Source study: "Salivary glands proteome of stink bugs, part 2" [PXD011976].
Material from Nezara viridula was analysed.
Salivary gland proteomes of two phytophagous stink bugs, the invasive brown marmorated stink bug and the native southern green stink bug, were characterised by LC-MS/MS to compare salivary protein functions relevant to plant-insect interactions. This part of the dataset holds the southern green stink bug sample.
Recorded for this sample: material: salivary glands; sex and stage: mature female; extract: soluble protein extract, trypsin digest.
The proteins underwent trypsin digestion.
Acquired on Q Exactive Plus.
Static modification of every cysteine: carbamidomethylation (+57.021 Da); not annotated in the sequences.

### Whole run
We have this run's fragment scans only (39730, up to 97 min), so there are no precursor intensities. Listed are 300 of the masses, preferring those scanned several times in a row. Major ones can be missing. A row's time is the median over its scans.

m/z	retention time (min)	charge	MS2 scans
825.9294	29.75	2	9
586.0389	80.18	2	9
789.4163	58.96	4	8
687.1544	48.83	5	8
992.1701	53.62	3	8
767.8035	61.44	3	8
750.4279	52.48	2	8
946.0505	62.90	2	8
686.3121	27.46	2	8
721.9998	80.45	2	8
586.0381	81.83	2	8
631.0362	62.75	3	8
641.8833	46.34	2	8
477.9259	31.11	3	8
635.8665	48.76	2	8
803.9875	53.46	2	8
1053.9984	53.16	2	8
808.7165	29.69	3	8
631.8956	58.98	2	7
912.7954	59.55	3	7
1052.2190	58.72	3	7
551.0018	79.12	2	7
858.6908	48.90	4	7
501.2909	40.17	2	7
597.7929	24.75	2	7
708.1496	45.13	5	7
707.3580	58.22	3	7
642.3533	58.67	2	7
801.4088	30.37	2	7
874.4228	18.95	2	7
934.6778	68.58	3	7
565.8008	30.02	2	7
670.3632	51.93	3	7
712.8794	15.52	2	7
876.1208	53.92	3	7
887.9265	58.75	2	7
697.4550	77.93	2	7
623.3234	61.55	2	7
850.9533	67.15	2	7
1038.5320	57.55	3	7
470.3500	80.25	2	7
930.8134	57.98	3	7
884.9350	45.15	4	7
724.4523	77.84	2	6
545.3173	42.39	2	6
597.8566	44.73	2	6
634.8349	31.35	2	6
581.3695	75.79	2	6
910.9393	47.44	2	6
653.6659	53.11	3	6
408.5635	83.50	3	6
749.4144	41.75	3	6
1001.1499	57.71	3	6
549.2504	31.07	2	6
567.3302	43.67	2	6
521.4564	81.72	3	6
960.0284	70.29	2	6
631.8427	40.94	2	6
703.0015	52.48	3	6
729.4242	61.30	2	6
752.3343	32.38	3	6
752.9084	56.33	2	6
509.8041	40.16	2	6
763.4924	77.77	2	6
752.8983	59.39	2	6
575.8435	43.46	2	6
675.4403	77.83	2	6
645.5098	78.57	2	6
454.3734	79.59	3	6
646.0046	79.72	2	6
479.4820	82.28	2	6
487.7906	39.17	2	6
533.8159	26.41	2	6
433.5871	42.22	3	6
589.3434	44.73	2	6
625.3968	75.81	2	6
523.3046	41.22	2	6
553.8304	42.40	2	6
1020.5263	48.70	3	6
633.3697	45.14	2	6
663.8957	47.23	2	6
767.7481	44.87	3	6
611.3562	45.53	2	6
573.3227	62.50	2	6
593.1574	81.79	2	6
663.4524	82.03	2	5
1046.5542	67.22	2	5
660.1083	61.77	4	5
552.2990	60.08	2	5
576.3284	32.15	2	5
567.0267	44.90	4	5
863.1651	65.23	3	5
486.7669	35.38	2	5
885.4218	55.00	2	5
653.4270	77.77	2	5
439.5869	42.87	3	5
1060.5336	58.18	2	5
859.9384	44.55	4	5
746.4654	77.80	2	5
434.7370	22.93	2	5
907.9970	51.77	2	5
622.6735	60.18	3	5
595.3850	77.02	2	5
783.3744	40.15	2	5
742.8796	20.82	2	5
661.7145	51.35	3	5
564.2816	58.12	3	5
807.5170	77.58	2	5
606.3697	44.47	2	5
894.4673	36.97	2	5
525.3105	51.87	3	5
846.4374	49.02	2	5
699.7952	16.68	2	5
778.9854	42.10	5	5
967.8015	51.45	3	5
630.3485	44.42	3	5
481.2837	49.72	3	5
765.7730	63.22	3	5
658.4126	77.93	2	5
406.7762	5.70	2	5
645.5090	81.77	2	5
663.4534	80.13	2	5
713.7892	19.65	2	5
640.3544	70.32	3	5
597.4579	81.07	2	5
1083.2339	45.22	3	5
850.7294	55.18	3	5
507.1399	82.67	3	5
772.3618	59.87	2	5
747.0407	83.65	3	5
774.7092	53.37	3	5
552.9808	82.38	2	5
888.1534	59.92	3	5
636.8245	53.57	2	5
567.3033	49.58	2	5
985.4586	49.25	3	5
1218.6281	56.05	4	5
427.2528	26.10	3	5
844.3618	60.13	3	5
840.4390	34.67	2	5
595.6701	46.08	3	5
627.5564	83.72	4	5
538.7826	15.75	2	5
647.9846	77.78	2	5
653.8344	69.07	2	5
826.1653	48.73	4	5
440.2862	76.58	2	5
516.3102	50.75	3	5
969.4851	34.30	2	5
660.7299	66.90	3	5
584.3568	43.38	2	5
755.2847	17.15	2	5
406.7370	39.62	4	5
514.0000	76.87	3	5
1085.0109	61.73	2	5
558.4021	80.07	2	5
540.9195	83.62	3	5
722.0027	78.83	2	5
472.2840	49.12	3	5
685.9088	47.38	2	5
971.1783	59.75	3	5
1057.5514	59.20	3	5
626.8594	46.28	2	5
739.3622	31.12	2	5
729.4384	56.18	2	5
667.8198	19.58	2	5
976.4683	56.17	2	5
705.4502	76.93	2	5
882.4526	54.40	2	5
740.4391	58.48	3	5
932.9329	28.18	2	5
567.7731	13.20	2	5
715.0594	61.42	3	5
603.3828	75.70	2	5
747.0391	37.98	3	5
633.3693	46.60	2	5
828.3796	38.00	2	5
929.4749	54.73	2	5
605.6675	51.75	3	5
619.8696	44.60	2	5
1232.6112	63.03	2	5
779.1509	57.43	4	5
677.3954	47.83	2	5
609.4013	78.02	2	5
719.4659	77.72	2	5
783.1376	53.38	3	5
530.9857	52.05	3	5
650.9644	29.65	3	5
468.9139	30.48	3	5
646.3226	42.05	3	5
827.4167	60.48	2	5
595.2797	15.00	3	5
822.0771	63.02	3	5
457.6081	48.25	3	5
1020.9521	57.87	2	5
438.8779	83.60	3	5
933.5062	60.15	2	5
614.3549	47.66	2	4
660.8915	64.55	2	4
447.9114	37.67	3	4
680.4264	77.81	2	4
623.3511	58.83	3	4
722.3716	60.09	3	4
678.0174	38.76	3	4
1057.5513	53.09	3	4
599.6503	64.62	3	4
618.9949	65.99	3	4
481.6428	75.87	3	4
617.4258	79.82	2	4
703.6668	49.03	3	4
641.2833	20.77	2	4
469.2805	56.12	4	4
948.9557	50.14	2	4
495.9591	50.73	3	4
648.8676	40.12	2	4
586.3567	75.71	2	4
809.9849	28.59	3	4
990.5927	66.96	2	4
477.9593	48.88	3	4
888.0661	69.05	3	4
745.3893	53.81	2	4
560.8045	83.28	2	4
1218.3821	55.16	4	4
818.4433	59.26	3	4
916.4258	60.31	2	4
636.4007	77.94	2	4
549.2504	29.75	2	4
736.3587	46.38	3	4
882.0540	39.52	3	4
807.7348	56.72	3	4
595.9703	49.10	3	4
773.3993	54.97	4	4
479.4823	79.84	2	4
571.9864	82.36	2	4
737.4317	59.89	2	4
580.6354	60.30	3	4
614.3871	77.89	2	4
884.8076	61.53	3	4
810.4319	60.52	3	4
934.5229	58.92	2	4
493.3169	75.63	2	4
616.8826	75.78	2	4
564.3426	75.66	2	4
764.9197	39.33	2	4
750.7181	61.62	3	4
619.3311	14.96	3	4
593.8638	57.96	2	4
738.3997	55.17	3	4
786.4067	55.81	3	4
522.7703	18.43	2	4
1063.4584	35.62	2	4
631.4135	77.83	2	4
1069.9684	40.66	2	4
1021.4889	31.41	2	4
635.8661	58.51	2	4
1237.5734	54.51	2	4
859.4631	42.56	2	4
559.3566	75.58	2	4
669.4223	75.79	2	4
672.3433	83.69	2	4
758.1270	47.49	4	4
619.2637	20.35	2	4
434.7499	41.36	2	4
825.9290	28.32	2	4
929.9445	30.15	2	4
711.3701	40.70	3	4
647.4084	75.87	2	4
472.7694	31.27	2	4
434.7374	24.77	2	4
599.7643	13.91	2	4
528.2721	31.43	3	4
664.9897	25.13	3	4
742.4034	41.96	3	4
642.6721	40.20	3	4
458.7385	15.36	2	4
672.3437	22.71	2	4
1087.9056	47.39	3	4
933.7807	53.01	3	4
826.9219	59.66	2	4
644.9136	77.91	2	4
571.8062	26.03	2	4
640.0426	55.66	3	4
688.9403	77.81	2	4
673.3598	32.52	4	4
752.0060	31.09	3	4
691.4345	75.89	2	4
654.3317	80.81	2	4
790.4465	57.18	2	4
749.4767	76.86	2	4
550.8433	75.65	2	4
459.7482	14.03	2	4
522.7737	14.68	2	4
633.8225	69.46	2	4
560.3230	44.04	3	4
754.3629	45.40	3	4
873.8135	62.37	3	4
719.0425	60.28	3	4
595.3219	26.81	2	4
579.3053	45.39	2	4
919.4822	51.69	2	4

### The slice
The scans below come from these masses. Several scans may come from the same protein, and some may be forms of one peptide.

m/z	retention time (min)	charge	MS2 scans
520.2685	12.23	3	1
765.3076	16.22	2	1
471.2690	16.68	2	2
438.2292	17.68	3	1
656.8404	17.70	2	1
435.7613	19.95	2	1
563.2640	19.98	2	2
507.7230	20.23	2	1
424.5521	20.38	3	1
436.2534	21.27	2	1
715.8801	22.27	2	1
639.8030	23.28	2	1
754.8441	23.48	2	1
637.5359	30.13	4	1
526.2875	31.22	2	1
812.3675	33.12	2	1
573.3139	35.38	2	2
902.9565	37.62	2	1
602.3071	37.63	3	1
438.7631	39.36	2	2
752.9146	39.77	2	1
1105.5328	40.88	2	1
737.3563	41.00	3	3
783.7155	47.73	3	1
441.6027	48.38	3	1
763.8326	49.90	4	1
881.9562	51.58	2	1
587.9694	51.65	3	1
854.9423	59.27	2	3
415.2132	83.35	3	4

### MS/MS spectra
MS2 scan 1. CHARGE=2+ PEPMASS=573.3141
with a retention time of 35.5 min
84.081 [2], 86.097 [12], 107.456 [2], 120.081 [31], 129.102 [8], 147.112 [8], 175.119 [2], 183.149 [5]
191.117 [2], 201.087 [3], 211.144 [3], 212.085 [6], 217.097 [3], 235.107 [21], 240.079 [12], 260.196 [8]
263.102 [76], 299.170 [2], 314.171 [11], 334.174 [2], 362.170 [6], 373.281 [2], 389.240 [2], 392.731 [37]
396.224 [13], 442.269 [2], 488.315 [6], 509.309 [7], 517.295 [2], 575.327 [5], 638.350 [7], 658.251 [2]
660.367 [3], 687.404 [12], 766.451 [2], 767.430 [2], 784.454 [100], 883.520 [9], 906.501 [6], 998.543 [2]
Rank 1: FDVPIGQIEK (prob. 98%)
Source protein: 40S ribosomal protein S15a (NEZAVI_LOCUS12258, A0A9P0HLJ4)
Explained peaks: y7 = 784.454; b2 = 263.102; y7++ = 392.731; immonium F = 120.081; a2 = 235.107; int PIGQ = 396.224; immonium L/I = 86.097; y6 = 687.404; y8 = 883.520; y1-H2O = 129.102; y1 = 147.112; int PIGQI = 509.309; int PIGQIE = 638.350; b3 = 362.170; int PI-CO = 183.149; int PI = 211.144; y9 = 998.543; immonium K-NH3 = 84.081; y7-H2O = 766.451; y8++ = 442.269; int IGQ = 299.170; y7-NH3 = 767.430; y3 = 389.240; y4 = 517.295; a3 = 334.174

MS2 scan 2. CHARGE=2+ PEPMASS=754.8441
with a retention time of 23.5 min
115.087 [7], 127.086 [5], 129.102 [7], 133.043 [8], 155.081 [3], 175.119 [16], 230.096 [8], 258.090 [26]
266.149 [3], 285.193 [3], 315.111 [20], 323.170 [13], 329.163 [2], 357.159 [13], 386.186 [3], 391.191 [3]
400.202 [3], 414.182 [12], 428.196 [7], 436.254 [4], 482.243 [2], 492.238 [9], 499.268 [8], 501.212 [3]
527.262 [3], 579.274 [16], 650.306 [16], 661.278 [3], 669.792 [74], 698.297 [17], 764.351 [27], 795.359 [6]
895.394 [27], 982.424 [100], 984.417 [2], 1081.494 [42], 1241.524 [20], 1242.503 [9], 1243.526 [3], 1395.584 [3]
Rank 1: IGPCVSMNASTTDR (prob. 99%)
Source protein: Arf-GAP domain-containing protein (NEZAVI_LOCUS3678, A0A9P0H2N0)
Explained peaks: y9 = 982.424; y12++ = 669.792; y10 = 1081.494; y8 = 895.394; y7 = 764.351; int PC = 258.090; y11 = 1241.524; int GPC = 315.111; y13++ = 698.297; y5 = 579.274; y1 = 175.119; y6 = 650.306; int PCV = 357.159; int GPCV = 414.182; y4 = 492.238; int PC-CO = 230.096; immonium C(cam) = 133.043; a5 = 499.268; b4 = 428.196; int GP-CO = 127.086; b5 = 527.262; y12-NH3++ = 661.278; int GP = 155.081; a4 = 400.202; y13 = 1395.584; y3 = 391.191

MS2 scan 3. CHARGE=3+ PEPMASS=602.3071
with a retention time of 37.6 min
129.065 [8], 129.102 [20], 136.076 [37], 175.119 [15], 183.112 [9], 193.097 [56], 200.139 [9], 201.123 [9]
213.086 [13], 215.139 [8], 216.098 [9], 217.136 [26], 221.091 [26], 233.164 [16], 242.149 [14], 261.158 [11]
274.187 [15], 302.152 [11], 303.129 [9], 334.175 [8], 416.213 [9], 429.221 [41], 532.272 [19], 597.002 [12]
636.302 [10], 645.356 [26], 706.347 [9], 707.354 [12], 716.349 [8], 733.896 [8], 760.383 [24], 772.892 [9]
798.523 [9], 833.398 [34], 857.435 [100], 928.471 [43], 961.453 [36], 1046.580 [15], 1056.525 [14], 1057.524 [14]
Rank 1: GYISSQLQAPDLEEVR (prob. 99%)
Source protein: Arf-GAP domain-containing protein (NEZAVI_LOCUS3678, A0A9P0H2N0)
Explained peaks: y7 = 857.435; a2 = 193.097; y8 = 928.471; y7++ = 429.221; immonium Y = 136.076; y5 = 645.356; b2 = 221.091; y6 = 760.383; y4 = 532.272; y2 = 274.187; y1 = 175.119; y9 isotope = 1057.524; int QL = 242.149; y9 = 1056.525; int PD = 213.086; b6 = 636.302; int SQ = 216.098; int ISSQ = 416.213; int IS-H2O = 183.112; int SSQ = 303.129; int IS = 201.123; b3 = 334.175

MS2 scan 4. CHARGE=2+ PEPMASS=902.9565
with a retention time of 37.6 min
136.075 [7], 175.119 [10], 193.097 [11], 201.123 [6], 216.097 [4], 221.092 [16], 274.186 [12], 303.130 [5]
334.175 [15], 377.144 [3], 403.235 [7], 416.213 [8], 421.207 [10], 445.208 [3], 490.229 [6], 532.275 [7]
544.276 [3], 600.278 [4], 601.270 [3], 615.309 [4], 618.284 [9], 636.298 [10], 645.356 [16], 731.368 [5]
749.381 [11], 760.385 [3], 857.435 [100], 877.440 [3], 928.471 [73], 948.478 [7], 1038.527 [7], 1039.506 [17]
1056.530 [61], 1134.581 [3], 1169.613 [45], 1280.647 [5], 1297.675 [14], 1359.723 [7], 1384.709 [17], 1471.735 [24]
Same neutral mass as scan 3, in a different charge state and at about the same time. Shared peaks include that scan's y1, y2, y4, y5, y6, y7, y8 and y9.
Rank 1: GYISSQLQAPDLEEVR (prob. 99%)
Source protein: Arf-GAP domain-containing protein (NEZAVI_LOCUS3678, A0A9P0H2N0)
Explained peaks: y7 = 857.435; y8 = 928.471; y9 = 1056.530; y10 = 1169.613; y13 = 1471.735; y12 = 1384.709; y9-NH3 = 1039.506; b2 = 221.092; y5 = 645.356; b3 = 334.175; y11 = 1297.675; y2 = 274.186; b7 = 749.381; a2 = 193.097; b6 = 636.298; b4 = 421.207; y1 = 175.119; b6-H2O = 618.284; int ISSQ = 416.213; b9 = 948.478; y4 = 532.275; immonium Y = 136.075; y9-H2O = 1038.527; int IS = 201.123; b5-H2O = 490.229; y11-NH3 = 1280.647; b7-H2O = 731.368; int SSQ = 303.130; int SQ = 216.097; y6 = 760.385; b8 = 877.440

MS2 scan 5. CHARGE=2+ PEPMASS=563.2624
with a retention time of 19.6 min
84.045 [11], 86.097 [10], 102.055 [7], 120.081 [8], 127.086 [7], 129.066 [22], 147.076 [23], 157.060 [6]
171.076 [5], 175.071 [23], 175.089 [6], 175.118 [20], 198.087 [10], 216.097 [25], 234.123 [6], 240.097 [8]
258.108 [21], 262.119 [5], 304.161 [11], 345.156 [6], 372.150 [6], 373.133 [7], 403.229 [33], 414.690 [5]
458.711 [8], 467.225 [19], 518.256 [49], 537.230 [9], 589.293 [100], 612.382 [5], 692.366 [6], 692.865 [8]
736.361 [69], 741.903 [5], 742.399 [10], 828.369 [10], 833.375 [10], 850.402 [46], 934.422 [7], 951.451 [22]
Rank 1: SSTNFADVER (prob. 99%)
Source protein: Arf-GAP domain-containing protein (NEZAVI_LOCUS3678, A0A9P0H2N0)
Explained peaks: y5 = 589.293; y6 = 736.361; y4 = 518.256; y7 = 850.402; y3 = 403.229; int TN = 216.097; a2 = 147.076; b2 = 175.071; y8 = 951.451; b3-H2O = 258.108; y1 = 175.118; y8-H2O++ = 467.225; y2 = 304.161; immonium E-H2O = 84.045; y7-NH3 = 833.375; int TN-H2O = 198.087; b5 = 537.230; immonium F = 120.081; y8-NH3 = 934.422; b4-NH3 = 373.133; immonium E = 102.055; b4-H2O = 372.150; int NF-CO = 234.123; b2-H2O = 157.060; int NF = 262.119

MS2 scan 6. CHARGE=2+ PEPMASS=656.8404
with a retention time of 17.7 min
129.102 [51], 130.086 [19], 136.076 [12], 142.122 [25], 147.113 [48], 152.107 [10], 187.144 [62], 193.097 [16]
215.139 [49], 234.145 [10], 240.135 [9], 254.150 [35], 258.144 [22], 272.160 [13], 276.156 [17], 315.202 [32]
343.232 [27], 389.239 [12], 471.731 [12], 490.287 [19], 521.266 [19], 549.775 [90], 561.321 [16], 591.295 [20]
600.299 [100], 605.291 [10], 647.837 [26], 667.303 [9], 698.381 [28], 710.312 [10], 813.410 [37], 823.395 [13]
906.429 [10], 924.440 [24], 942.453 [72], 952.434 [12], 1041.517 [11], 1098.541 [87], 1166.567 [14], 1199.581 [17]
Rank 1: LTGVEDHATLEK (prob. 99%)
Source protein: Arf-GAP domain-containing protein (NEZAVI_LOCUS3678, A0A9P0H2N0)
Explained peaks: y11++ = 600.299; y10++ = 549.775; y10 = 1098.541; y8 = 942.453; a2 = 187.144; y1-H2O = 129.102; b2 = 215.139; y1 = 147.113; y7 = 813.410; b3-H2O = 254.150; y6 = 698.381; p-H2O++ = 647.837; b9 = 924.440; y2-H2O = 258.144; y11-H2O++ = 591.295; y1-NH3 = 130.086; y4 = 490.287; y9++ = 521.266; y2 = 276.156; y11 = 1199.581; y5 = 561.321; b11 = 1166.567; b8 = 823.395; b3 = 272.160; y8++ = 471.731; y3 = 389.239; y9 = 1041.517; b9-H2O = 906.429

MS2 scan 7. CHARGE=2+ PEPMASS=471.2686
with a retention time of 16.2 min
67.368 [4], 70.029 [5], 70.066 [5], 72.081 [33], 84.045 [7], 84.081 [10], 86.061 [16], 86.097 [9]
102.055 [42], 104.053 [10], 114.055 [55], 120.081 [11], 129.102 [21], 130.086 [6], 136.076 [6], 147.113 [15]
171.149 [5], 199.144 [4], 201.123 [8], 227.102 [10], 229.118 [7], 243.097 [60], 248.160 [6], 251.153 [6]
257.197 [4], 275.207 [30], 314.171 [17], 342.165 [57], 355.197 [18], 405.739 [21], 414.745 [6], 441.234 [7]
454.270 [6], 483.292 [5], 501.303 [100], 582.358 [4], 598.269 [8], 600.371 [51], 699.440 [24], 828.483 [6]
Rank 1: (ac)-AEVVPEKK (prob. 99%)
Source protein: Arf-GAP domain-containing protein (NEZAVI_LOCUS3678, A0A9P0H2N0)
Explained peaks: y4 = 501.303; b2 = 243.097; b3 = 342.165; b1 = 114.055; y5 = 600.371; immonium E = 102.055; immonium V = 72.081; y2 = 275.207; y6 = 699.440; y7-H2O++ = 405.739; y1-H2O = 129.102; int PEK = 355.197; a3 = 314.171; a1 = 86.061; y1 = 147.113; immonium K-NH3 = 84.081; int PE = 227.102; int EV-CO = 201.123; int EV = 229.118; immonium E-H2O = 84.045; b4 = 441.234; y4++ = 251.153; y7 = 828.483; y7++ = 414.745; y1-NH3 = 130.086; immonium P = 70.066; y4-H2O = 483.292; int VV-CO = 171.149; int VV = 199.144; y5-H2O = 582.358; y2-H2O = 257.197

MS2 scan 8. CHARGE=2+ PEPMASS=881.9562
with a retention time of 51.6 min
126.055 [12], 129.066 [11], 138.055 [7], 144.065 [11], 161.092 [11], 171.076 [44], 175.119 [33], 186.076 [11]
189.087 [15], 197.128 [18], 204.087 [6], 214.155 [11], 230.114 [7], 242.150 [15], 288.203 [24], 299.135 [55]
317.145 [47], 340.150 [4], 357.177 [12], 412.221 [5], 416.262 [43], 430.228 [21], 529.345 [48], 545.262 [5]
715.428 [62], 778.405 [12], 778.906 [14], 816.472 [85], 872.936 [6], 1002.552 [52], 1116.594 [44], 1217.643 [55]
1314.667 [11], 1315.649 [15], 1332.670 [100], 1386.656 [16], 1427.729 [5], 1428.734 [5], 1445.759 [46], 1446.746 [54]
Rank 1: STQLDTNWTWLQIR via the M+1 peak (prob. 90%)
Source protein: Arf-GAP domain-containing protein (NEZAVI_LOCUS3678, A0A9P0H2N0)
Explained peaks: y10 = 1332.670; y6 = 816.472; y5 = 715.428; b3-H2O = 299.135; y9 = 1217.643; y7 = 1002.552; y4 = 529.345; b3 = 317.145; y11 = 1445.759; y8 = 1116.594; b2-H2O = 171.076; y3 = 416.262; y1 = 175.119; y2 = 288.203; b4 = 430.228; y10-NH3 = 1315.649; b2 = 189.087; int QL = 242.150; y12-H2O++ isotope = 778.906; int QLD = 357.177; y12-H2O++ = 778.405; y10-H2O = 1314.667; int QL-CO = 214.155; a2 = 161.092; int TQ = 230.114; p-NH3++ = 872.936; y11-NH3 = 1428.734; b4-H2O = 412.221

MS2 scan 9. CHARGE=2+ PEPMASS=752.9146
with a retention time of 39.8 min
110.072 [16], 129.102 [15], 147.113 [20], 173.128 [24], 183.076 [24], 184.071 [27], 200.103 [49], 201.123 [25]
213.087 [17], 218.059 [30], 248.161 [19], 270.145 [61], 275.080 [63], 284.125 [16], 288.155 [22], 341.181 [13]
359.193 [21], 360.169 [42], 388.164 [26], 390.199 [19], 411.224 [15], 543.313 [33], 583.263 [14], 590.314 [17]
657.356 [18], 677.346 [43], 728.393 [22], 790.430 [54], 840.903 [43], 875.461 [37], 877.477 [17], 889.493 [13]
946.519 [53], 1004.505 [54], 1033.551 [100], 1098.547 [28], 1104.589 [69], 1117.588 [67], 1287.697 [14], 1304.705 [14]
Rank 1: LSSLASGVISSIQDK (prob. 99%)
Source protein: Arf-GAP domain-containing protein (NEZAVI_LOCUS3678, A0A9P0H2N0)
Explained peaks: y10 = 1033.551; y11 = 1104.589; b3-H2O = 270.145; y7 = 790.430; y9 = 946.519; y6 = 677.346; b2 = 201.123; a2 = 173.128; b3 = 288.155; int SSLA = 359.193; y1 = 147.113; y3 = 390.199; y5 = 590.314; y1-H2O = 129.102; y13 = 1304.705; y8 = 889.493
Another precursor seems to contribute: GCGIIEFANPDLAK/2 at m/z 752.88, with b2 = 218.059; b3 = 275.080; b4 = 388.164; y5 = 543.313; y6 = 657.356; y7 = 728.393; y8 = 875.461; y9 = 1004.505; y10 = 1117.588; y12 = 1287.697

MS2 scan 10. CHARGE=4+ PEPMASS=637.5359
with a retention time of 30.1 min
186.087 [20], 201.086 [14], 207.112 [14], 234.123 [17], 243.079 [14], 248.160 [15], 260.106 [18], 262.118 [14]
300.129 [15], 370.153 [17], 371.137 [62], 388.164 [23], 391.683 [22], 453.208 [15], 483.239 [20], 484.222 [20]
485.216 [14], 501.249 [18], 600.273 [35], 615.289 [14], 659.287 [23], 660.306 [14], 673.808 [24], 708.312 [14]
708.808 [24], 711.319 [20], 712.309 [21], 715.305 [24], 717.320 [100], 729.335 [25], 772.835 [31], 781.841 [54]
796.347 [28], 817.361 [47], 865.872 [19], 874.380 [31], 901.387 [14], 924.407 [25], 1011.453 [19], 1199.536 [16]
Rank 1: QMQLGGNANAESFFQQHNCHTK (prob. 99%)
Source protein: Arf-GAP domain-containing protein (NEZAVI_LOCUS3678, A0A9P0H2N0)
Explained peaks: y11++ = 717.320; b3-NH3 = 371.137; y12++ = 781.841; y13++ = 817.361; y9++ = 600.273; y14++ = 874.380; y12-H2O++ = 772.835; y6 = 796.347; b7 = 729.335; y7 = 924.407; y11-NH3++ = 708.808; y10++ = 673.808; b3 = 388.164; y5 = 659.287; b7-NH3 = 712.309; int NA = 186.087; b4-H2O = 483.239; b4-NH3 = 484.222; b7-H2O = 711.319; y14-NH3++ = 865.872; b2 = 260.106; b4 = 501.249; b3-H2O = 370.153; y9 = 1199.536; y2 = 248.160; int NAN = 300.129; y11-H2O++ = 708.312; b2-NH3 = 243.079; b6 = 615.289; y15-NH3++ = 901.387; int AE = 201.086

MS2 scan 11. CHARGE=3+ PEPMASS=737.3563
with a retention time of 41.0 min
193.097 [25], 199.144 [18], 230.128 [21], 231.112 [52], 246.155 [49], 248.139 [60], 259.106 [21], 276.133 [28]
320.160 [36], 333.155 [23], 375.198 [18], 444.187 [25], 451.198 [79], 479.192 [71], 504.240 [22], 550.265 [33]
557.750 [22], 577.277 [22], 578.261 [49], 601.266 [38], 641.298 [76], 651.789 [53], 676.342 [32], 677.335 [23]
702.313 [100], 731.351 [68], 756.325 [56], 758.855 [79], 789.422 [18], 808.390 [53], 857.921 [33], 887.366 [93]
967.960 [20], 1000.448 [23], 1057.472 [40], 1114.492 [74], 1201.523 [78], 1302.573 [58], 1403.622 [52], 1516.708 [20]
Rank 1: QFGYVVLTTSGGIMDHEEAR (prob. 99%)
Source protein: 40S ribosomal protein S15a (NEZAVI_LOCUS12258, A0A9P0HLJ4)
Explained peaks: y13++ = 702.313; y7 = 887.366; y14++ = 758.855; y11 = 1201.523; y5 = 641.298; y10 = 1114.492; b4-NH3 = 479.192; p-H2O+++ = 731.351; a2 = 248.139; y12 = 1302.573; y6 = 756.325; y12++ = 651.789; y15++ = 808.390; y13 = 1403.622; y2 = 246.155; b5-NH3 = 578.261; y9 = 1057.472; y11++ = 601.266; int GYV = 320.160; y16++ = 857.921; b6-H2O = 676.342; b2 = 276.133; y7++ = 444.187; b6-NH3 = 677.335; b3 = 333.155; y8 = 1000.448; y10++ = 557.750; b5-H2O = 577.277; y4 = 504.240; b2-NH3 = 259.106; y18++ = 967.960; y14 = 1516.708; int VV = 199.144; y3 = 375.198; b7-H2O = 789.422

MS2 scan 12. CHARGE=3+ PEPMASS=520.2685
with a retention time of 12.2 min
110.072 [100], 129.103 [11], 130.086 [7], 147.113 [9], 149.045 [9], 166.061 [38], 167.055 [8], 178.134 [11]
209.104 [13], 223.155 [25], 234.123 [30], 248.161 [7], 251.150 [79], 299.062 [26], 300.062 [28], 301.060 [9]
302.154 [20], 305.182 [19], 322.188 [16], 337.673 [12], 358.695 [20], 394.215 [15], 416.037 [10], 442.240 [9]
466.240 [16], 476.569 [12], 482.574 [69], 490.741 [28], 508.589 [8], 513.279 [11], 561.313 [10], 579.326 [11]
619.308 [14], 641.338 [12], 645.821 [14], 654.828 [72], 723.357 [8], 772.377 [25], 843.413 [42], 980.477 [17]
Rank 1: LHAASVHAMQAHGTK (prob. 99%)
Source protein: Arf-GAP domain-containing protein (NEZAVI_LOCUS3678, A0A9P0H2N0)
Explained peaks: immonium H = 110.072; b2 = 251.150; y13++ = 654.828; y14+++ = 482.574; y8 = 843.413; y9++ = 490.741; a2 = 223.155; y7 = 772.377; b7++ = 358.695; y3 = 305.182; y9 = 980.477; b3 = 322.188; b8++ = 394.215; y12++ = 619.308; y13-H2O++ = 645.821; int HA = 209.104; y6 = 641.338; y1-H2O = 129.103; y5 = 513.279; b6 = 579.326; b6-H2O = 561.313; y4 = 442.240; y1 = 147.113; y14++ = 723.357; y1-NH3 = 130.086; y2 = 248.161

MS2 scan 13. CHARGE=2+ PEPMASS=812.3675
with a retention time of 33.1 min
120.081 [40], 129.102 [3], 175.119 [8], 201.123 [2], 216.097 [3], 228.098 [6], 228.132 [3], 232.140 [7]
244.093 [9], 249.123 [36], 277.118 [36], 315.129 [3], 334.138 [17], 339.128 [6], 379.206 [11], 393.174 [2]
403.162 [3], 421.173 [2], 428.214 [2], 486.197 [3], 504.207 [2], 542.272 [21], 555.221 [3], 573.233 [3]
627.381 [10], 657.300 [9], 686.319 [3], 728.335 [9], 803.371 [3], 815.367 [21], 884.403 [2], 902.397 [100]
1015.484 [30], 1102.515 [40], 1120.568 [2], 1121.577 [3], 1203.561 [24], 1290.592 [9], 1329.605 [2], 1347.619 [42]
Rank 1: FEGSTSISSADYFGR (prob. 99%)
Source protein: Arf-GAP domain-containing protein (NEZAVI_LOCUS3678, A0A9P0H2N0)
Explained peaks: y8 = 902.397; y13 = 1347.619; y10 = 1102.515; immonium F = 120.081; b2 = 277.118; a2 = 249.123; y9 = 1015.484; y11 = 1203.561; y7 = 815.367; y4 = 542.272; b3 = 334.138; y3 = 379.206; y6 = 728.335; y12 = 1290.592; y5 = 657.300; y1 = 175.119; y2 = 232.140; b4-H2O = 403.162; b5-H2O = 504.207; b4 = 421.173; y13-H2O = 1329.605; int SI = 201.123; a4 = 393.174

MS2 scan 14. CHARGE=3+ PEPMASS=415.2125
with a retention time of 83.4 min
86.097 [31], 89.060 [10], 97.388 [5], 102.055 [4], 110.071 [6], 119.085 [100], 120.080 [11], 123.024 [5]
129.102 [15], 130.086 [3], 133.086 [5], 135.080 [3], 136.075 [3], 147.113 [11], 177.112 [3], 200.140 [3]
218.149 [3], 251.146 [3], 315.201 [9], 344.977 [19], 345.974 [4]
Rank 1: unassigned

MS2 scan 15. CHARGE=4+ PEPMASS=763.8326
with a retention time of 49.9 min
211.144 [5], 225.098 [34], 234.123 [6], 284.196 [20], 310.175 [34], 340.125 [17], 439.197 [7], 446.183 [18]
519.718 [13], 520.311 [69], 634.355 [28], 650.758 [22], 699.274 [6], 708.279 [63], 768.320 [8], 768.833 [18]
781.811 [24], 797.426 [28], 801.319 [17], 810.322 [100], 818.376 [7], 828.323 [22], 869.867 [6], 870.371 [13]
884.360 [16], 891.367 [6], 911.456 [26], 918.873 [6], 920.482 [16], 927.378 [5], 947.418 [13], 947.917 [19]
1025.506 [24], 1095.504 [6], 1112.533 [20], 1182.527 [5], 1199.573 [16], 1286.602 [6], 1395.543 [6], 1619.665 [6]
Rank 1: SHDVEAHDFFDDFGFSSSNNYNPLYK (prob. 99%)
Source protein: Arf-GAP domain-containing protein (NEZAVI_LOCUS3678, A0A9P0H2N0)
Explained peaks: b14++ = 810.322; y4 = 520.311; b12++ = 708.279; y2 = 310.175; b2 = 225.098; y5 = 634.355; y6 = 797.426; y7 = 911.456; b13++ = 781.811; y8 = 1025.506; b11++ = 650.758; y9 = 1112.533; b8++ = 446.183; b14-H2O++ = 801.319; b3 = 340.125; y10 = 1199.573; b9++ = 519.718; b4 = 439.197; b8 = 891.367; y11 = 1286.602; b12-H2O++ = 699.274; y9-NH3 = 1095.504; int PL = 211.144; b16++ = 927.378; y10-NH3 = 1182.527

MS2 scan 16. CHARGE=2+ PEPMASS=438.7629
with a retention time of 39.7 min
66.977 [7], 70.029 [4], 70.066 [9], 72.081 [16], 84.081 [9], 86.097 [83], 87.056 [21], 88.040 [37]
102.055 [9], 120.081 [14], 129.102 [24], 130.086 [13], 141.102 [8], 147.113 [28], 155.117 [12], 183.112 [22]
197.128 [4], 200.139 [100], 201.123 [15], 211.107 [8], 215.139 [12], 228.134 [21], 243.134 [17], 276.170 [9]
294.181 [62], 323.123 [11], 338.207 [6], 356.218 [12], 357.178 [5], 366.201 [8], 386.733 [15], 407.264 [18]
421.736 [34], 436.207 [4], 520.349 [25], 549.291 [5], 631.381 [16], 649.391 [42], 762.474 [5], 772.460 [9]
Rank 1: NLELIFK (prob. 99%)
Source protein: Arf-GAP domain-containing protein (NEZAVI_LOCUS3678, A0A9P0H2N0)
Explained peaks: a2 = 200.139; immonium L/I = 86.097; y2 = 294.181; y5 = 649.391; y1 = 147.113; y4 = 520.349; y1-H2O = 129.102; b2 = 228.134; a1 = 87.056; y3 = 407.264; int LE = 243.134; y5-H2O = 631.381; immonium F = 120.081; y1-NH3 = 130.086; int LEL = 356.218; int LE-CO = 215.139; immonium K-NH3 = 84.081; immonium E = 102.055; y2-H2O = 276.170; b2-NH3 = 211.107; int LEL-H2O = 338.207; b3 = 357.178; y6 = 762.474

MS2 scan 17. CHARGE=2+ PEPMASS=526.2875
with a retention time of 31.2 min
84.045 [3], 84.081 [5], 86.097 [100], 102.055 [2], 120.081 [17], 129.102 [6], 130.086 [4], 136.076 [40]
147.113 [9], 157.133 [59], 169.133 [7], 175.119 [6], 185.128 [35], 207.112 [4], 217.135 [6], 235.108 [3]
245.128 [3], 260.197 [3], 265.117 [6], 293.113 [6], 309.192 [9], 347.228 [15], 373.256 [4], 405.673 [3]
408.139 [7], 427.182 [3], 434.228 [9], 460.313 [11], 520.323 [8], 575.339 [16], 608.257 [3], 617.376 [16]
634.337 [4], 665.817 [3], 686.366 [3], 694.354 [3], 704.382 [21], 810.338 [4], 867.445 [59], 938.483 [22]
Rank 1: LAYEDISLK (prob. 99%)
Source protein: Arf-GAP domain-containing protein (NEZAVI_LOCUS3678, A0A9P0H2N0)
Explained peaks: immonium L/I = 86.097; y7 = 867.445; a2 = 157.133; immonium Y = 136.076; b2 = 185.128; y8 = 938.483; y6 = 704.382; y5 = 575.339; y3 = 347.228; y4 = 460.313; y1 = 147.113; y7++ = 434.228; int YED = 408.139; y1-H2O = 129.102; int YE-CO = 265.117; int YE = 293.113; immonium K-NH3 = 84.081; int AY-CO = 207.112; y1-NH3 = 130.086; immonium E-H2O = 84.045; y2 = 260.197; int AY = 235.108; y6-H2O = 686.366; immonium E = 102.055

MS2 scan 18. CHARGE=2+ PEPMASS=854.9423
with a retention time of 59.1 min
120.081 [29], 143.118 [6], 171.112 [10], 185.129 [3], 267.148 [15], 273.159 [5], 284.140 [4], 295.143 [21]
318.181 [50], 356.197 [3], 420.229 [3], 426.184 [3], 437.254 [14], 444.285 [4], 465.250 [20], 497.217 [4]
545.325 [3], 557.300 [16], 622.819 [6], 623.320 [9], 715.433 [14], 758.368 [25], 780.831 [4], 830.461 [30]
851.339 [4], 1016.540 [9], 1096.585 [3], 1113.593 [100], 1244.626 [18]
Rank 1: unidentified

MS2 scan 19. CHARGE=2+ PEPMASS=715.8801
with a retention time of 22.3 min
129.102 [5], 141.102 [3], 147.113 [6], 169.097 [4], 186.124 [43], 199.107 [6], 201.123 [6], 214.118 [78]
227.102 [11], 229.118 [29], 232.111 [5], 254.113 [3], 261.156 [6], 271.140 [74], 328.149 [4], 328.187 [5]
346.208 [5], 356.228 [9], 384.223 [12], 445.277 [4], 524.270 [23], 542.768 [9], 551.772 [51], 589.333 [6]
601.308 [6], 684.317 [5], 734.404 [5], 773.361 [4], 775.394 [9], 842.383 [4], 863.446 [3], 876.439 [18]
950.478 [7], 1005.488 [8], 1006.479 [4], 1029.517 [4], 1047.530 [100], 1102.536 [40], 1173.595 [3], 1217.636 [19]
Rank 1: NVGLPSESTTVAQK (prob. 99%)
Source protein: Arf-GAP domain-containing protein (NEZAVI_LOCUS3678, A0A9P0H2N0)
Explained peaks: y10 = 1047.530; b2 = 214.118; b3 = 271.140; a2 = 186.124; y10++ = 524.270; y12 = 1217.636; b4 = 384.223; a4 = 356.228; y9 = 950.478; y1 = 147.113; int TV = 201.123; y3 = 346.208; y1-H2O = 129.102; y7 = 734.404; y10-H2O = 1029.517; y4 = 445.277; b3-NH3 = 254.113; y8 = 863.446

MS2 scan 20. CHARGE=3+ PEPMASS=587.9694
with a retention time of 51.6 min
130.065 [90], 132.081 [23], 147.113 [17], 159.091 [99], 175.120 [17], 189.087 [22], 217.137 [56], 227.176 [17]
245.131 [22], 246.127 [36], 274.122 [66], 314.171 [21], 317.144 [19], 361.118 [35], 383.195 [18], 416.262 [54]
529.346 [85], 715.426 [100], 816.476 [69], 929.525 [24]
Rank 1: STQLDTNWTWLQIR (prob. 99%)
Source protein: Arf-GAP domain-containing protein (NEZAVI_LOCUS3678, A0A9P0H2N0)
Explained peaks: y5 = 715.426; immonium W = 159.091; y4 = 529.346; y6 = 816.476; y3 = 416.262; b2 = 189.087; b3 = 317.144; y1 = 175.120

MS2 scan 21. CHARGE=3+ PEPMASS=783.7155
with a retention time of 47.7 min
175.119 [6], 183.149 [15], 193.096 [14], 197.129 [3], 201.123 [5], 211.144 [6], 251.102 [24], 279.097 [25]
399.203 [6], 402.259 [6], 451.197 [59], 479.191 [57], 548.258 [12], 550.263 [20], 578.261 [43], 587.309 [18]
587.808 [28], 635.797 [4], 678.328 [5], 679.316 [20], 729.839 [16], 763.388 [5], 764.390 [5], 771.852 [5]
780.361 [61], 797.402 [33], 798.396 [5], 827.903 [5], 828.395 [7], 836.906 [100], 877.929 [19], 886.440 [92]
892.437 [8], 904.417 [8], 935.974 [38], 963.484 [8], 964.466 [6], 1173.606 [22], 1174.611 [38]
Rank 1: (pyro)-QFGYVVLTTSGGIMDHEEARR (prob. 99%)
Source protein: 40S ribosomal protein S15a (NEZAVI_LOCUS12258, A0A9P0HLJ4)
Explained peaks: y15++ = 836.906; y16++ = 886.440; y14++ = 780.361; a4 = 451.197; b4 = 479.191; b5 = 578.261; y17++ = 935.974; y6 = 797.402; a5 = 550.263; y12++ = 679.316; y16-NH3++ = 877.929; y13++ = 729.839; y15-NH3++ = 828.395; y1 = 175.119; y6++ = 399.203; y3 = 402.259; y15-H2O++ = 827.903; y14-NH3++ = 771.852; y11++ = 635.797

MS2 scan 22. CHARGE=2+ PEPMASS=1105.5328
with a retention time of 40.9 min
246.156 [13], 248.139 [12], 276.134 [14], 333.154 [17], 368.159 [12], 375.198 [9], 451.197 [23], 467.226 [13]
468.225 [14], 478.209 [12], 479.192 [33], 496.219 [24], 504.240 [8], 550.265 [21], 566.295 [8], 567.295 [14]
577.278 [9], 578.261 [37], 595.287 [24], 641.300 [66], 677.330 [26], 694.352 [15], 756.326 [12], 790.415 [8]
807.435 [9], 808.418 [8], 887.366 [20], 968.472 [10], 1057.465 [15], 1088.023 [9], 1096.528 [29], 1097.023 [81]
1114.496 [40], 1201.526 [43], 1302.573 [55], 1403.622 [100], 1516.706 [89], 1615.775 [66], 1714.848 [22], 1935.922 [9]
Same neutral mass as scan 11, in a different charge state and at about the same time. Shared peaks include scan 11's y6, y7, y9, y10, y11, y12, y13 and y14.
Rank 1: QFGYVVLTTSGGIMDHEEAR (prob. 99%)
Source protein: 40S ribosomal protein S15a (NEZAVI_LOCUS12258, A0A9P0HLJ4)
Explained peaks: y13 = 1403.622; y14 = 1516.706; p-NH3++ = 1097.023; y5 = 641.300; y15 = 1615.775; y12 = 1302.573; y11 = 1201.526; y10 = 1114.496; b5-NH3 = 578.261; b4-NH3 = 479.192; p-H2O++ = 1096.528; b6-NH3 = 677.330; b5 = 595.287; b4 = 496.219; y16 = 1714.848; y7 = 887.366; b3 = 333.154; y9 = 1057.465; b6 = 694.352; a4 = 468.225; b2 = 276.134; a5 = 567.295; y2 = 246.156; int FGYV = 467.226; int FGY = 368.159; y6 = 756.326; b4-H2O = 478.209; a2 = 248.139; y3 = 375.198; b5-H2O = 577.278; b7 = 807.435; b7-NH3 = 790.415; y4 = 504.240

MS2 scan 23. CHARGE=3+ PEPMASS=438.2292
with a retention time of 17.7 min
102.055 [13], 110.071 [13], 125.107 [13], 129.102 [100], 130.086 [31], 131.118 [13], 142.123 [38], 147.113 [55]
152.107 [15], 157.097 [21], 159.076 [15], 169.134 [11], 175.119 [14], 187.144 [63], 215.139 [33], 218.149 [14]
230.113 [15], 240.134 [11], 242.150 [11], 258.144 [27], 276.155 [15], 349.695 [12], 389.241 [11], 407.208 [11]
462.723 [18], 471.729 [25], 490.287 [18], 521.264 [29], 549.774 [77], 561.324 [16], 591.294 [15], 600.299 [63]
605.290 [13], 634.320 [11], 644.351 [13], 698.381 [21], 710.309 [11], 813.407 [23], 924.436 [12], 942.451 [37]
The same neutral mass as scan 6, at another charge and at about the same time. Recurring here: that scan's y5, y6, y7, y8, y8++, y9++, y10++ and y11++.
Rank 1: LTGVEDHATLEK (prob. 99%)
Source protein: Arf-GAP domain-containing protein (NEZAVI_LOCUS3678, A0A9P0H2N0)
Explained peaks: y1-H2O = 129.102; y10++ = 549.774; y11++ = 600.299; a2 = 187.144; y1 = 147.113; y8 = 942.451; b2 = 215.139; y1-NH3 = 130.086; y9++ = 521.264; y2-H2O = 258.144; y8++ = 471.729; y7 = 813.407; int GV = 157.097; y6 = 698.381; b9++ = 462.723; y4 = 490.287; y5 = 561.324; y11-H2O++ = 591.294; int TG = 159.076; y2 = 276.155; immonium E = 102.055; immonium H = 110.071; y6++ = 349.695; b9 = 924.436; y7++ = 407.208; y3 = 389.241

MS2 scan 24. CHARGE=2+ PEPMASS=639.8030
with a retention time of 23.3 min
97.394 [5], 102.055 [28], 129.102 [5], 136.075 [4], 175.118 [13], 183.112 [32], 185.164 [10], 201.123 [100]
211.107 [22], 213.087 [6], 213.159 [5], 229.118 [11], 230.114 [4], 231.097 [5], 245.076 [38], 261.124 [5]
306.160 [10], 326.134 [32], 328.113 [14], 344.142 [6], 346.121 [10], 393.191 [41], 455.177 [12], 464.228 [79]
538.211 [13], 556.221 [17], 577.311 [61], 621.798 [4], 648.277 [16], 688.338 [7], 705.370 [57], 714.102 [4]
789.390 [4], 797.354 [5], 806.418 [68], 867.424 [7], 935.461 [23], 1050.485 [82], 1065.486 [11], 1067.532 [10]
Rank 1: EVDETQIASMR (prob. 99%)
Source protein: Arf-GAP domain-containing protein (NEZAVI_LOCUS3678, A0A9P0H2N0)
Explained peaks: a2 = 201.123; y9 = 1050.485; y4 = 464.228; y7 = 806.418; y5 = 577.311; y6 = 705.370; y3 = 393.191; int DE = 245.076; b3-H2O = 326.134; a1 = 102.055; y8 = 935.461; b2-H2O = 211.107; b5-H2O = 556.221; int DET-H2O = 328.113; y1 = 175.118; b4-H2O = 455.177; b2 = 229.118; y2 = 306.160; int DET = 346.121; y6-NH3 = 688.338; b3 = 344.142; int ET-H2O = 213.087; int ET = 231.097; int TQ = 230.114; y7-NH3 = 789.390

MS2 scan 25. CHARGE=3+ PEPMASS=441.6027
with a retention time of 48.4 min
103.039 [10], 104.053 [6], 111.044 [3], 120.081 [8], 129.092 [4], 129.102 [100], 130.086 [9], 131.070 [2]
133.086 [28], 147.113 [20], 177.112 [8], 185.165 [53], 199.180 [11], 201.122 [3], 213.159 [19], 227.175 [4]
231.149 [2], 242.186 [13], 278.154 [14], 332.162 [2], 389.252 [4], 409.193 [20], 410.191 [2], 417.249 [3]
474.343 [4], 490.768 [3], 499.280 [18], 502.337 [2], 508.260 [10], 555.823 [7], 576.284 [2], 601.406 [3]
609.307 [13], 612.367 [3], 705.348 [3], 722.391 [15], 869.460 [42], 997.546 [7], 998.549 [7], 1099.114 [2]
Rank 1: VIIKFLTVMMK (prob. 99%)
Source protein: 40S ribosomal protein S15a (NEZAVI_LOCUS12258, A0A9P0HLJ4)
Explained peaks: y1-H2O = 129.102; a2 = 185.165; y7 = 869.460; y3 = 409.193; y1 = 147.113; b2 = 213.159; y8++ = 499.280; y6 = 722.391; y2 = 278.154; y5 = 609.307; int IK = 242.186; int II-CO = 199.180; y4 = 508.260; y1-NH3 = 130.086; immonium F = 120.081; y8 isotope = 998.549; y8 = 997.546; y9++ = 555.823; immonium M = 104.053; int II = 227.175; int IKF = 389.252; y8-NH3++ = 490.768; y10++ = 612.367; int TV = 201.122; b5 = 601.406; int TVM = 332.162; int IIKF = 502.337

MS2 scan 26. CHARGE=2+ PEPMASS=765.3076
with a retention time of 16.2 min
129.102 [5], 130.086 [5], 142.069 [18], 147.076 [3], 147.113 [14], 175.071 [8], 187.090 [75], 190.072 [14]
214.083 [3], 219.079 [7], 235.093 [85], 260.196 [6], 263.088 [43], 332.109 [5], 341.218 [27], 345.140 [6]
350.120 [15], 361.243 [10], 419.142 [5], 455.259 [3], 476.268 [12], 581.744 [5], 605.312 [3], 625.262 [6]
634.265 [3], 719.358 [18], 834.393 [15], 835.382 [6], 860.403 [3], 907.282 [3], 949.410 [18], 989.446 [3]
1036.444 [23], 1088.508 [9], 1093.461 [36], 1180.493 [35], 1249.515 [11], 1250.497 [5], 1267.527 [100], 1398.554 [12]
Rank 1: MMSSGSDDNEDTIK (prob. 99%)
Source protein: Arf-GAP domain-containing protein (NEZAVI_LOCUS3678, A0A9P0H2N0)
Explained peaks: y12 = 1267.527; a2 = 235.093; b2 = 263.088; y10 = 1093.461; y11 = 1180.493; y9 = 1036.444; y8 = 949.410; y6 = 719.358; y7 = 834.393; b3 = 350.120; y1 = 147.113; y13 = 1398.554; y4 = 476.268; y12-H2O = 1249.515; y3 = 361.243; int SS = 175.071; int MS = 219.079; y12-H2O++ = 625.262; y2 = 260.196; y1-H2O = 129.102; y1-NH3 = 130.086; b3-H2O = 332.109; y11-H2O++ = 581.744; y12-NH3 = 1250.497; b4-H2O = 419.142; y12++ = 634.265; int SS-CO = 147.076; y5 = 605.312; b9-H2O = 907.282

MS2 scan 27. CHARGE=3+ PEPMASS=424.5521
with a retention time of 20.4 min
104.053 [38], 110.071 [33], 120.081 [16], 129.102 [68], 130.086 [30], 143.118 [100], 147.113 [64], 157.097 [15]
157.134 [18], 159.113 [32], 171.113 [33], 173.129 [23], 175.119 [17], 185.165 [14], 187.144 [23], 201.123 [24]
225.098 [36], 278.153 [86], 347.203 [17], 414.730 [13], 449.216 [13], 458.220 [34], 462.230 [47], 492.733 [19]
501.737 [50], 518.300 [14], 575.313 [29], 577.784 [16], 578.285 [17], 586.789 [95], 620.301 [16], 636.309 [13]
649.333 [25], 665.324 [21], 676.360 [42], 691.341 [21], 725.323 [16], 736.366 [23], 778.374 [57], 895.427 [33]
Rank 1: VGISHSALNDMK (prob. 99%)
Source protein: Arf-GAP domain-containing protein (NEZAVI_LOCUS3678, A0A9P0H2N0)
Explained peaks: int GI-CO = 143.118; y11++ = 586.789; y2 = 278.153; a2 = 129.102; y1 = 147.113; y7 = 778.374; y9++ = 501.737; immonium M = 104.053; int SH = 225.098; y8++ = 458.220; int GI = 171.113; immonium H = 110.071; y1-NH3 = 130.086; int IS = 201.123; int IS-CO = 173.129; y6 = 691.341; y9-H2O++ = 492.733; y11-H2O++ isotope = 578.285; y11-H2O++ = 577.784; y5 = 620.301; b2 = 157.097; y8-H2O++ = 449.216

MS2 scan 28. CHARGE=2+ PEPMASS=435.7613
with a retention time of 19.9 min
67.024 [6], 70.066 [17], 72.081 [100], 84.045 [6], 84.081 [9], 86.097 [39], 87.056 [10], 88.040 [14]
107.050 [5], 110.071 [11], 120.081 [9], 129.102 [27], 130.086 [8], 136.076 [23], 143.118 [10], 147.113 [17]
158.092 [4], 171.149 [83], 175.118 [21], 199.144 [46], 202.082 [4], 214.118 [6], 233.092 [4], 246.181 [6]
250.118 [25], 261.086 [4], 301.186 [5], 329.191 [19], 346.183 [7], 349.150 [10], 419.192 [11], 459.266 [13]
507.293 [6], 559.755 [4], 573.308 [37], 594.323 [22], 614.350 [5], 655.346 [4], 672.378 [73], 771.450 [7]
Rank 1: VVVNLNGR (prob. 99%)
Source protein: 40S ribosomal protein S15a (NEZAVI_LOCUS12258, A0A9P0HLJ4)
Explained peaks: immonium V = 72.081; a2 = 171.149; y6 = 672.378; b2 = 199.144; immonium L/I = 86.097; y5 = 573.308; y1 = 175.118; y4 = 459.266; immonium N = 87.056; y3 = 346.183; y7 = 771.450; int VN = 214.118; y1-NH3 = 158.092; y6-NH3 = 655.346

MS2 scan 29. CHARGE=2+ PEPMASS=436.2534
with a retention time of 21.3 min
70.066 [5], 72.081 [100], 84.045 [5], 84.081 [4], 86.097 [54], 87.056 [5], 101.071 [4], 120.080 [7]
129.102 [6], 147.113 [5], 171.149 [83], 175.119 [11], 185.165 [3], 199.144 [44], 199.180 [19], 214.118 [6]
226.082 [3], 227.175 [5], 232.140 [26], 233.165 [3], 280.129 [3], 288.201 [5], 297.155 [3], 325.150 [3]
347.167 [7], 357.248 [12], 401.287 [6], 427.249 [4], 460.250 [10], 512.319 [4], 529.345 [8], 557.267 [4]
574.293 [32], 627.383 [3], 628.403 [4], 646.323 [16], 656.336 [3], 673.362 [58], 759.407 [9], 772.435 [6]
Against scan 28, the neutral mass is about 0.98 Da heavier. The peaks in common include scan 28's b2 and y1. Shifted by that mass: that scan's y3 to 347.167, y4 to 460.250, y5 to 574.293, y6 to 673.362, y7 to 772.435.
Rank 1: VVVNLN(deam)GR (prob. 99%)
Source protein: 40S ribosomal protein S15a (NEZAVI_LOCUS12258, A0A9P0HLJ4)
Explained peaks: immonium V = 72.081; a2 = 171.149; y6 = 673.362; immonium L/I = 86.097; b2 = 199.144; y5 = 574.293; y2 = 232.140; y1 = 175.119; y4 = 460.250; y3 = 347.167; int VN = 214.118; y7 = 772.435; immonium N = 87.056; y5-NH3 = 557.267; p-H2O++ = 427.249; y6-NH3 = 656.336

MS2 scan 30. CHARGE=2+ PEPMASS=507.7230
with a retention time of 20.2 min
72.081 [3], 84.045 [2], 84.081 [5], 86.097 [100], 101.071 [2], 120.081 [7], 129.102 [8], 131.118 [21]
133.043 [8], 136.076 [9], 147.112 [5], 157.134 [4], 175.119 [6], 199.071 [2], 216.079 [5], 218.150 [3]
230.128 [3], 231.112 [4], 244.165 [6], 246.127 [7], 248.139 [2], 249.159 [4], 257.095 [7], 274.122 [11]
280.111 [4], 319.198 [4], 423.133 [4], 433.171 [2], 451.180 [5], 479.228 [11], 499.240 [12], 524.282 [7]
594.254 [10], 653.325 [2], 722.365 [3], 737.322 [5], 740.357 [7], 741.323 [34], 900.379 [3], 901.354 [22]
Rank 1: ICFDCTAK (prob. 99%)
Source protein: Arf-GAP domain-containing protein (NEZAVI_LOCUS3678, A0A9P0H2N0)
Explained peaks: immonium L/I = 86.097; y6 = 741.323; y7 = 901.354; y4 = 479.228; b2 = 274.122; y5 = 594.254; y1-H2O = 129.102; immonium C(cam) = 133.043; a2 = 246.127; immonium F = 120.081; y7++ = 451.180; immonium K-NH3 = 84.081; y1 = 147.112; y4-H2O++ = 231.112; y3 = 319.198; int CFD = 423.133; y2 = 218.150

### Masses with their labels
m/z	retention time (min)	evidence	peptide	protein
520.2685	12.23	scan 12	LHAASVHAMQAHGTK	Arf-GAP domain-containing protein (A0A9P0H2N0)
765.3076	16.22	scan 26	MMSSGSDDNEDTIK	Arf-GAP domain-containing protein (A0A9P0H2N0)
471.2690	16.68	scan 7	(ac)-AEVVPEKK	Arf-GAP domain-containing protein (A0A9P0H2N0)
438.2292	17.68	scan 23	LTGVEDHATLEK	Arf-GAP domain-containing protein (A0A9P0H2N0)
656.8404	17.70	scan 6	LTGVEDHATLEK	Arf-GAP domain-containing protein (A0A9P0H2N0)
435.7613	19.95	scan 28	VVVNLNGR	40S ribosomal protein S15a (A0A9P0HLJ4)
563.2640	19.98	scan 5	SSTNFADVER	Arf-GAP domain-containing protein (A0A9P0H2N0)
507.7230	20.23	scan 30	ICFDCTAK	Arf-GAP domain-containing protein (A0A9P0H2N0)
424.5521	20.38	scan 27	VGISHSALNDMK	Arf-GAP domain-containing protein (A0A9P0H2N0)
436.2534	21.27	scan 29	VVVNLN(deam)GR	40S ribosomal protein S15a (A0A9P0HLJ4)
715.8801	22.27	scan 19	NVGLPSESTTVAQK	Arf-GAP domain-containing protein (A0A9P0H2N0)
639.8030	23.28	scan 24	EVDETQIASMR	Arf-GAP domain-containing protein (A0A9P0H2N0)
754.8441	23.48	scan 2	IGPCVSMNASTTDR	Arf-GAP domain-containing protein (A0A9P0H2N0)
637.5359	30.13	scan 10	QMQLGGNANAESFFQQHNCHTK	Arf-GAP domain-containing protein (A0A9P0H2N0)
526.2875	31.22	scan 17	LAYEDISLK	Arf-GAP domain-containing protein (A0A9P0H2N0)
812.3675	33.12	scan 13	FEGSTSISSADYFGR	Arf-GAP domain-containing protein (A0A9P0H2N0)
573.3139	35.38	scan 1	FDVPIGQIEK	40S ribosomal protein S15a (A0A9P0HLJ4)
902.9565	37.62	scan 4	GYISSQLQAPDLEEVR	Arf-GAP domain-containing protein (A0A9P0H2N0)
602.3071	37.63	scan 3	GYISSQLQAPDLEEVR	Arf-GAP domain-containing protein (A0A9P0H2N0)
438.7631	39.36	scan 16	NLELIFK	Arf-GAP domain-containing protein (A0A9P0H2N0)
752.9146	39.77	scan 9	LSSLASGVISSIQDK	Arf-GAP domain-containing protein (A0A9P0H2N0)
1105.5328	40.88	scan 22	QFGYVVLTTSGGIMDHEEAR	40S ribosomal protein S15a (A0A9P0HLJ4)
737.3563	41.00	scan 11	QFGYVVLTTSGGIMDHEEAR	40S ribosomal protein S15a (A0A9P0HLJ4)
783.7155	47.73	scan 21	(pyro)-QFGYVVLTTSGGIMDHEEARR	40S ribosomal protein S15a (A0A9P0HLJ4)
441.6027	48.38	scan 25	VIIKFLTVMMK	40S ribosomal protein S15a (A0A9P0HLJ4)
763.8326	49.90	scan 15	SHDVEAHDFFDDFGFSSSNNYNPLYK	Arf-GAP domain-containing protein (A0A9P0H2N0)
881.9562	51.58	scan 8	STQLDTNWTWLQIR via the M+1 peak	Arf-GAP domain-containing protein (A0A9P0H2N0)
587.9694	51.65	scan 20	STQLDTNWTWLQIR	Arf-GAP domain-containing protein (A0A9P0H2N0)
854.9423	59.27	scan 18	not assigned	-
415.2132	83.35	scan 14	not assigned	-

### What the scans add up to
- Scans 1, 11, 21, 22, 25, 28 and 29: 5 peptides of 40S ribosomal protein S15a (NEZAVI_LOCUS12258, A0A9P0HLJ4). These scans cover residues 33-43, 61-68, 79-88 and 98-118 of its 130 residues.
- Scans 2, 3, 4, 5, 6, 7, 8, 9, 10, 12, 13, 15, 16, 17, 19, 20, 23, 24, 26, 27 and 30: 18 peptides of Arf-GAP domain-containing protein (NEZAVI_LOCUS3678, A0A9P0H2N0). These scans cover residues 2-16, 26-33, 66-101, 119-133, 177-202, 231-240, 262-281, 311-322, 335-360, 369-382, 421-434, 465-479, 487-502 and 516-530 of its 534 residues.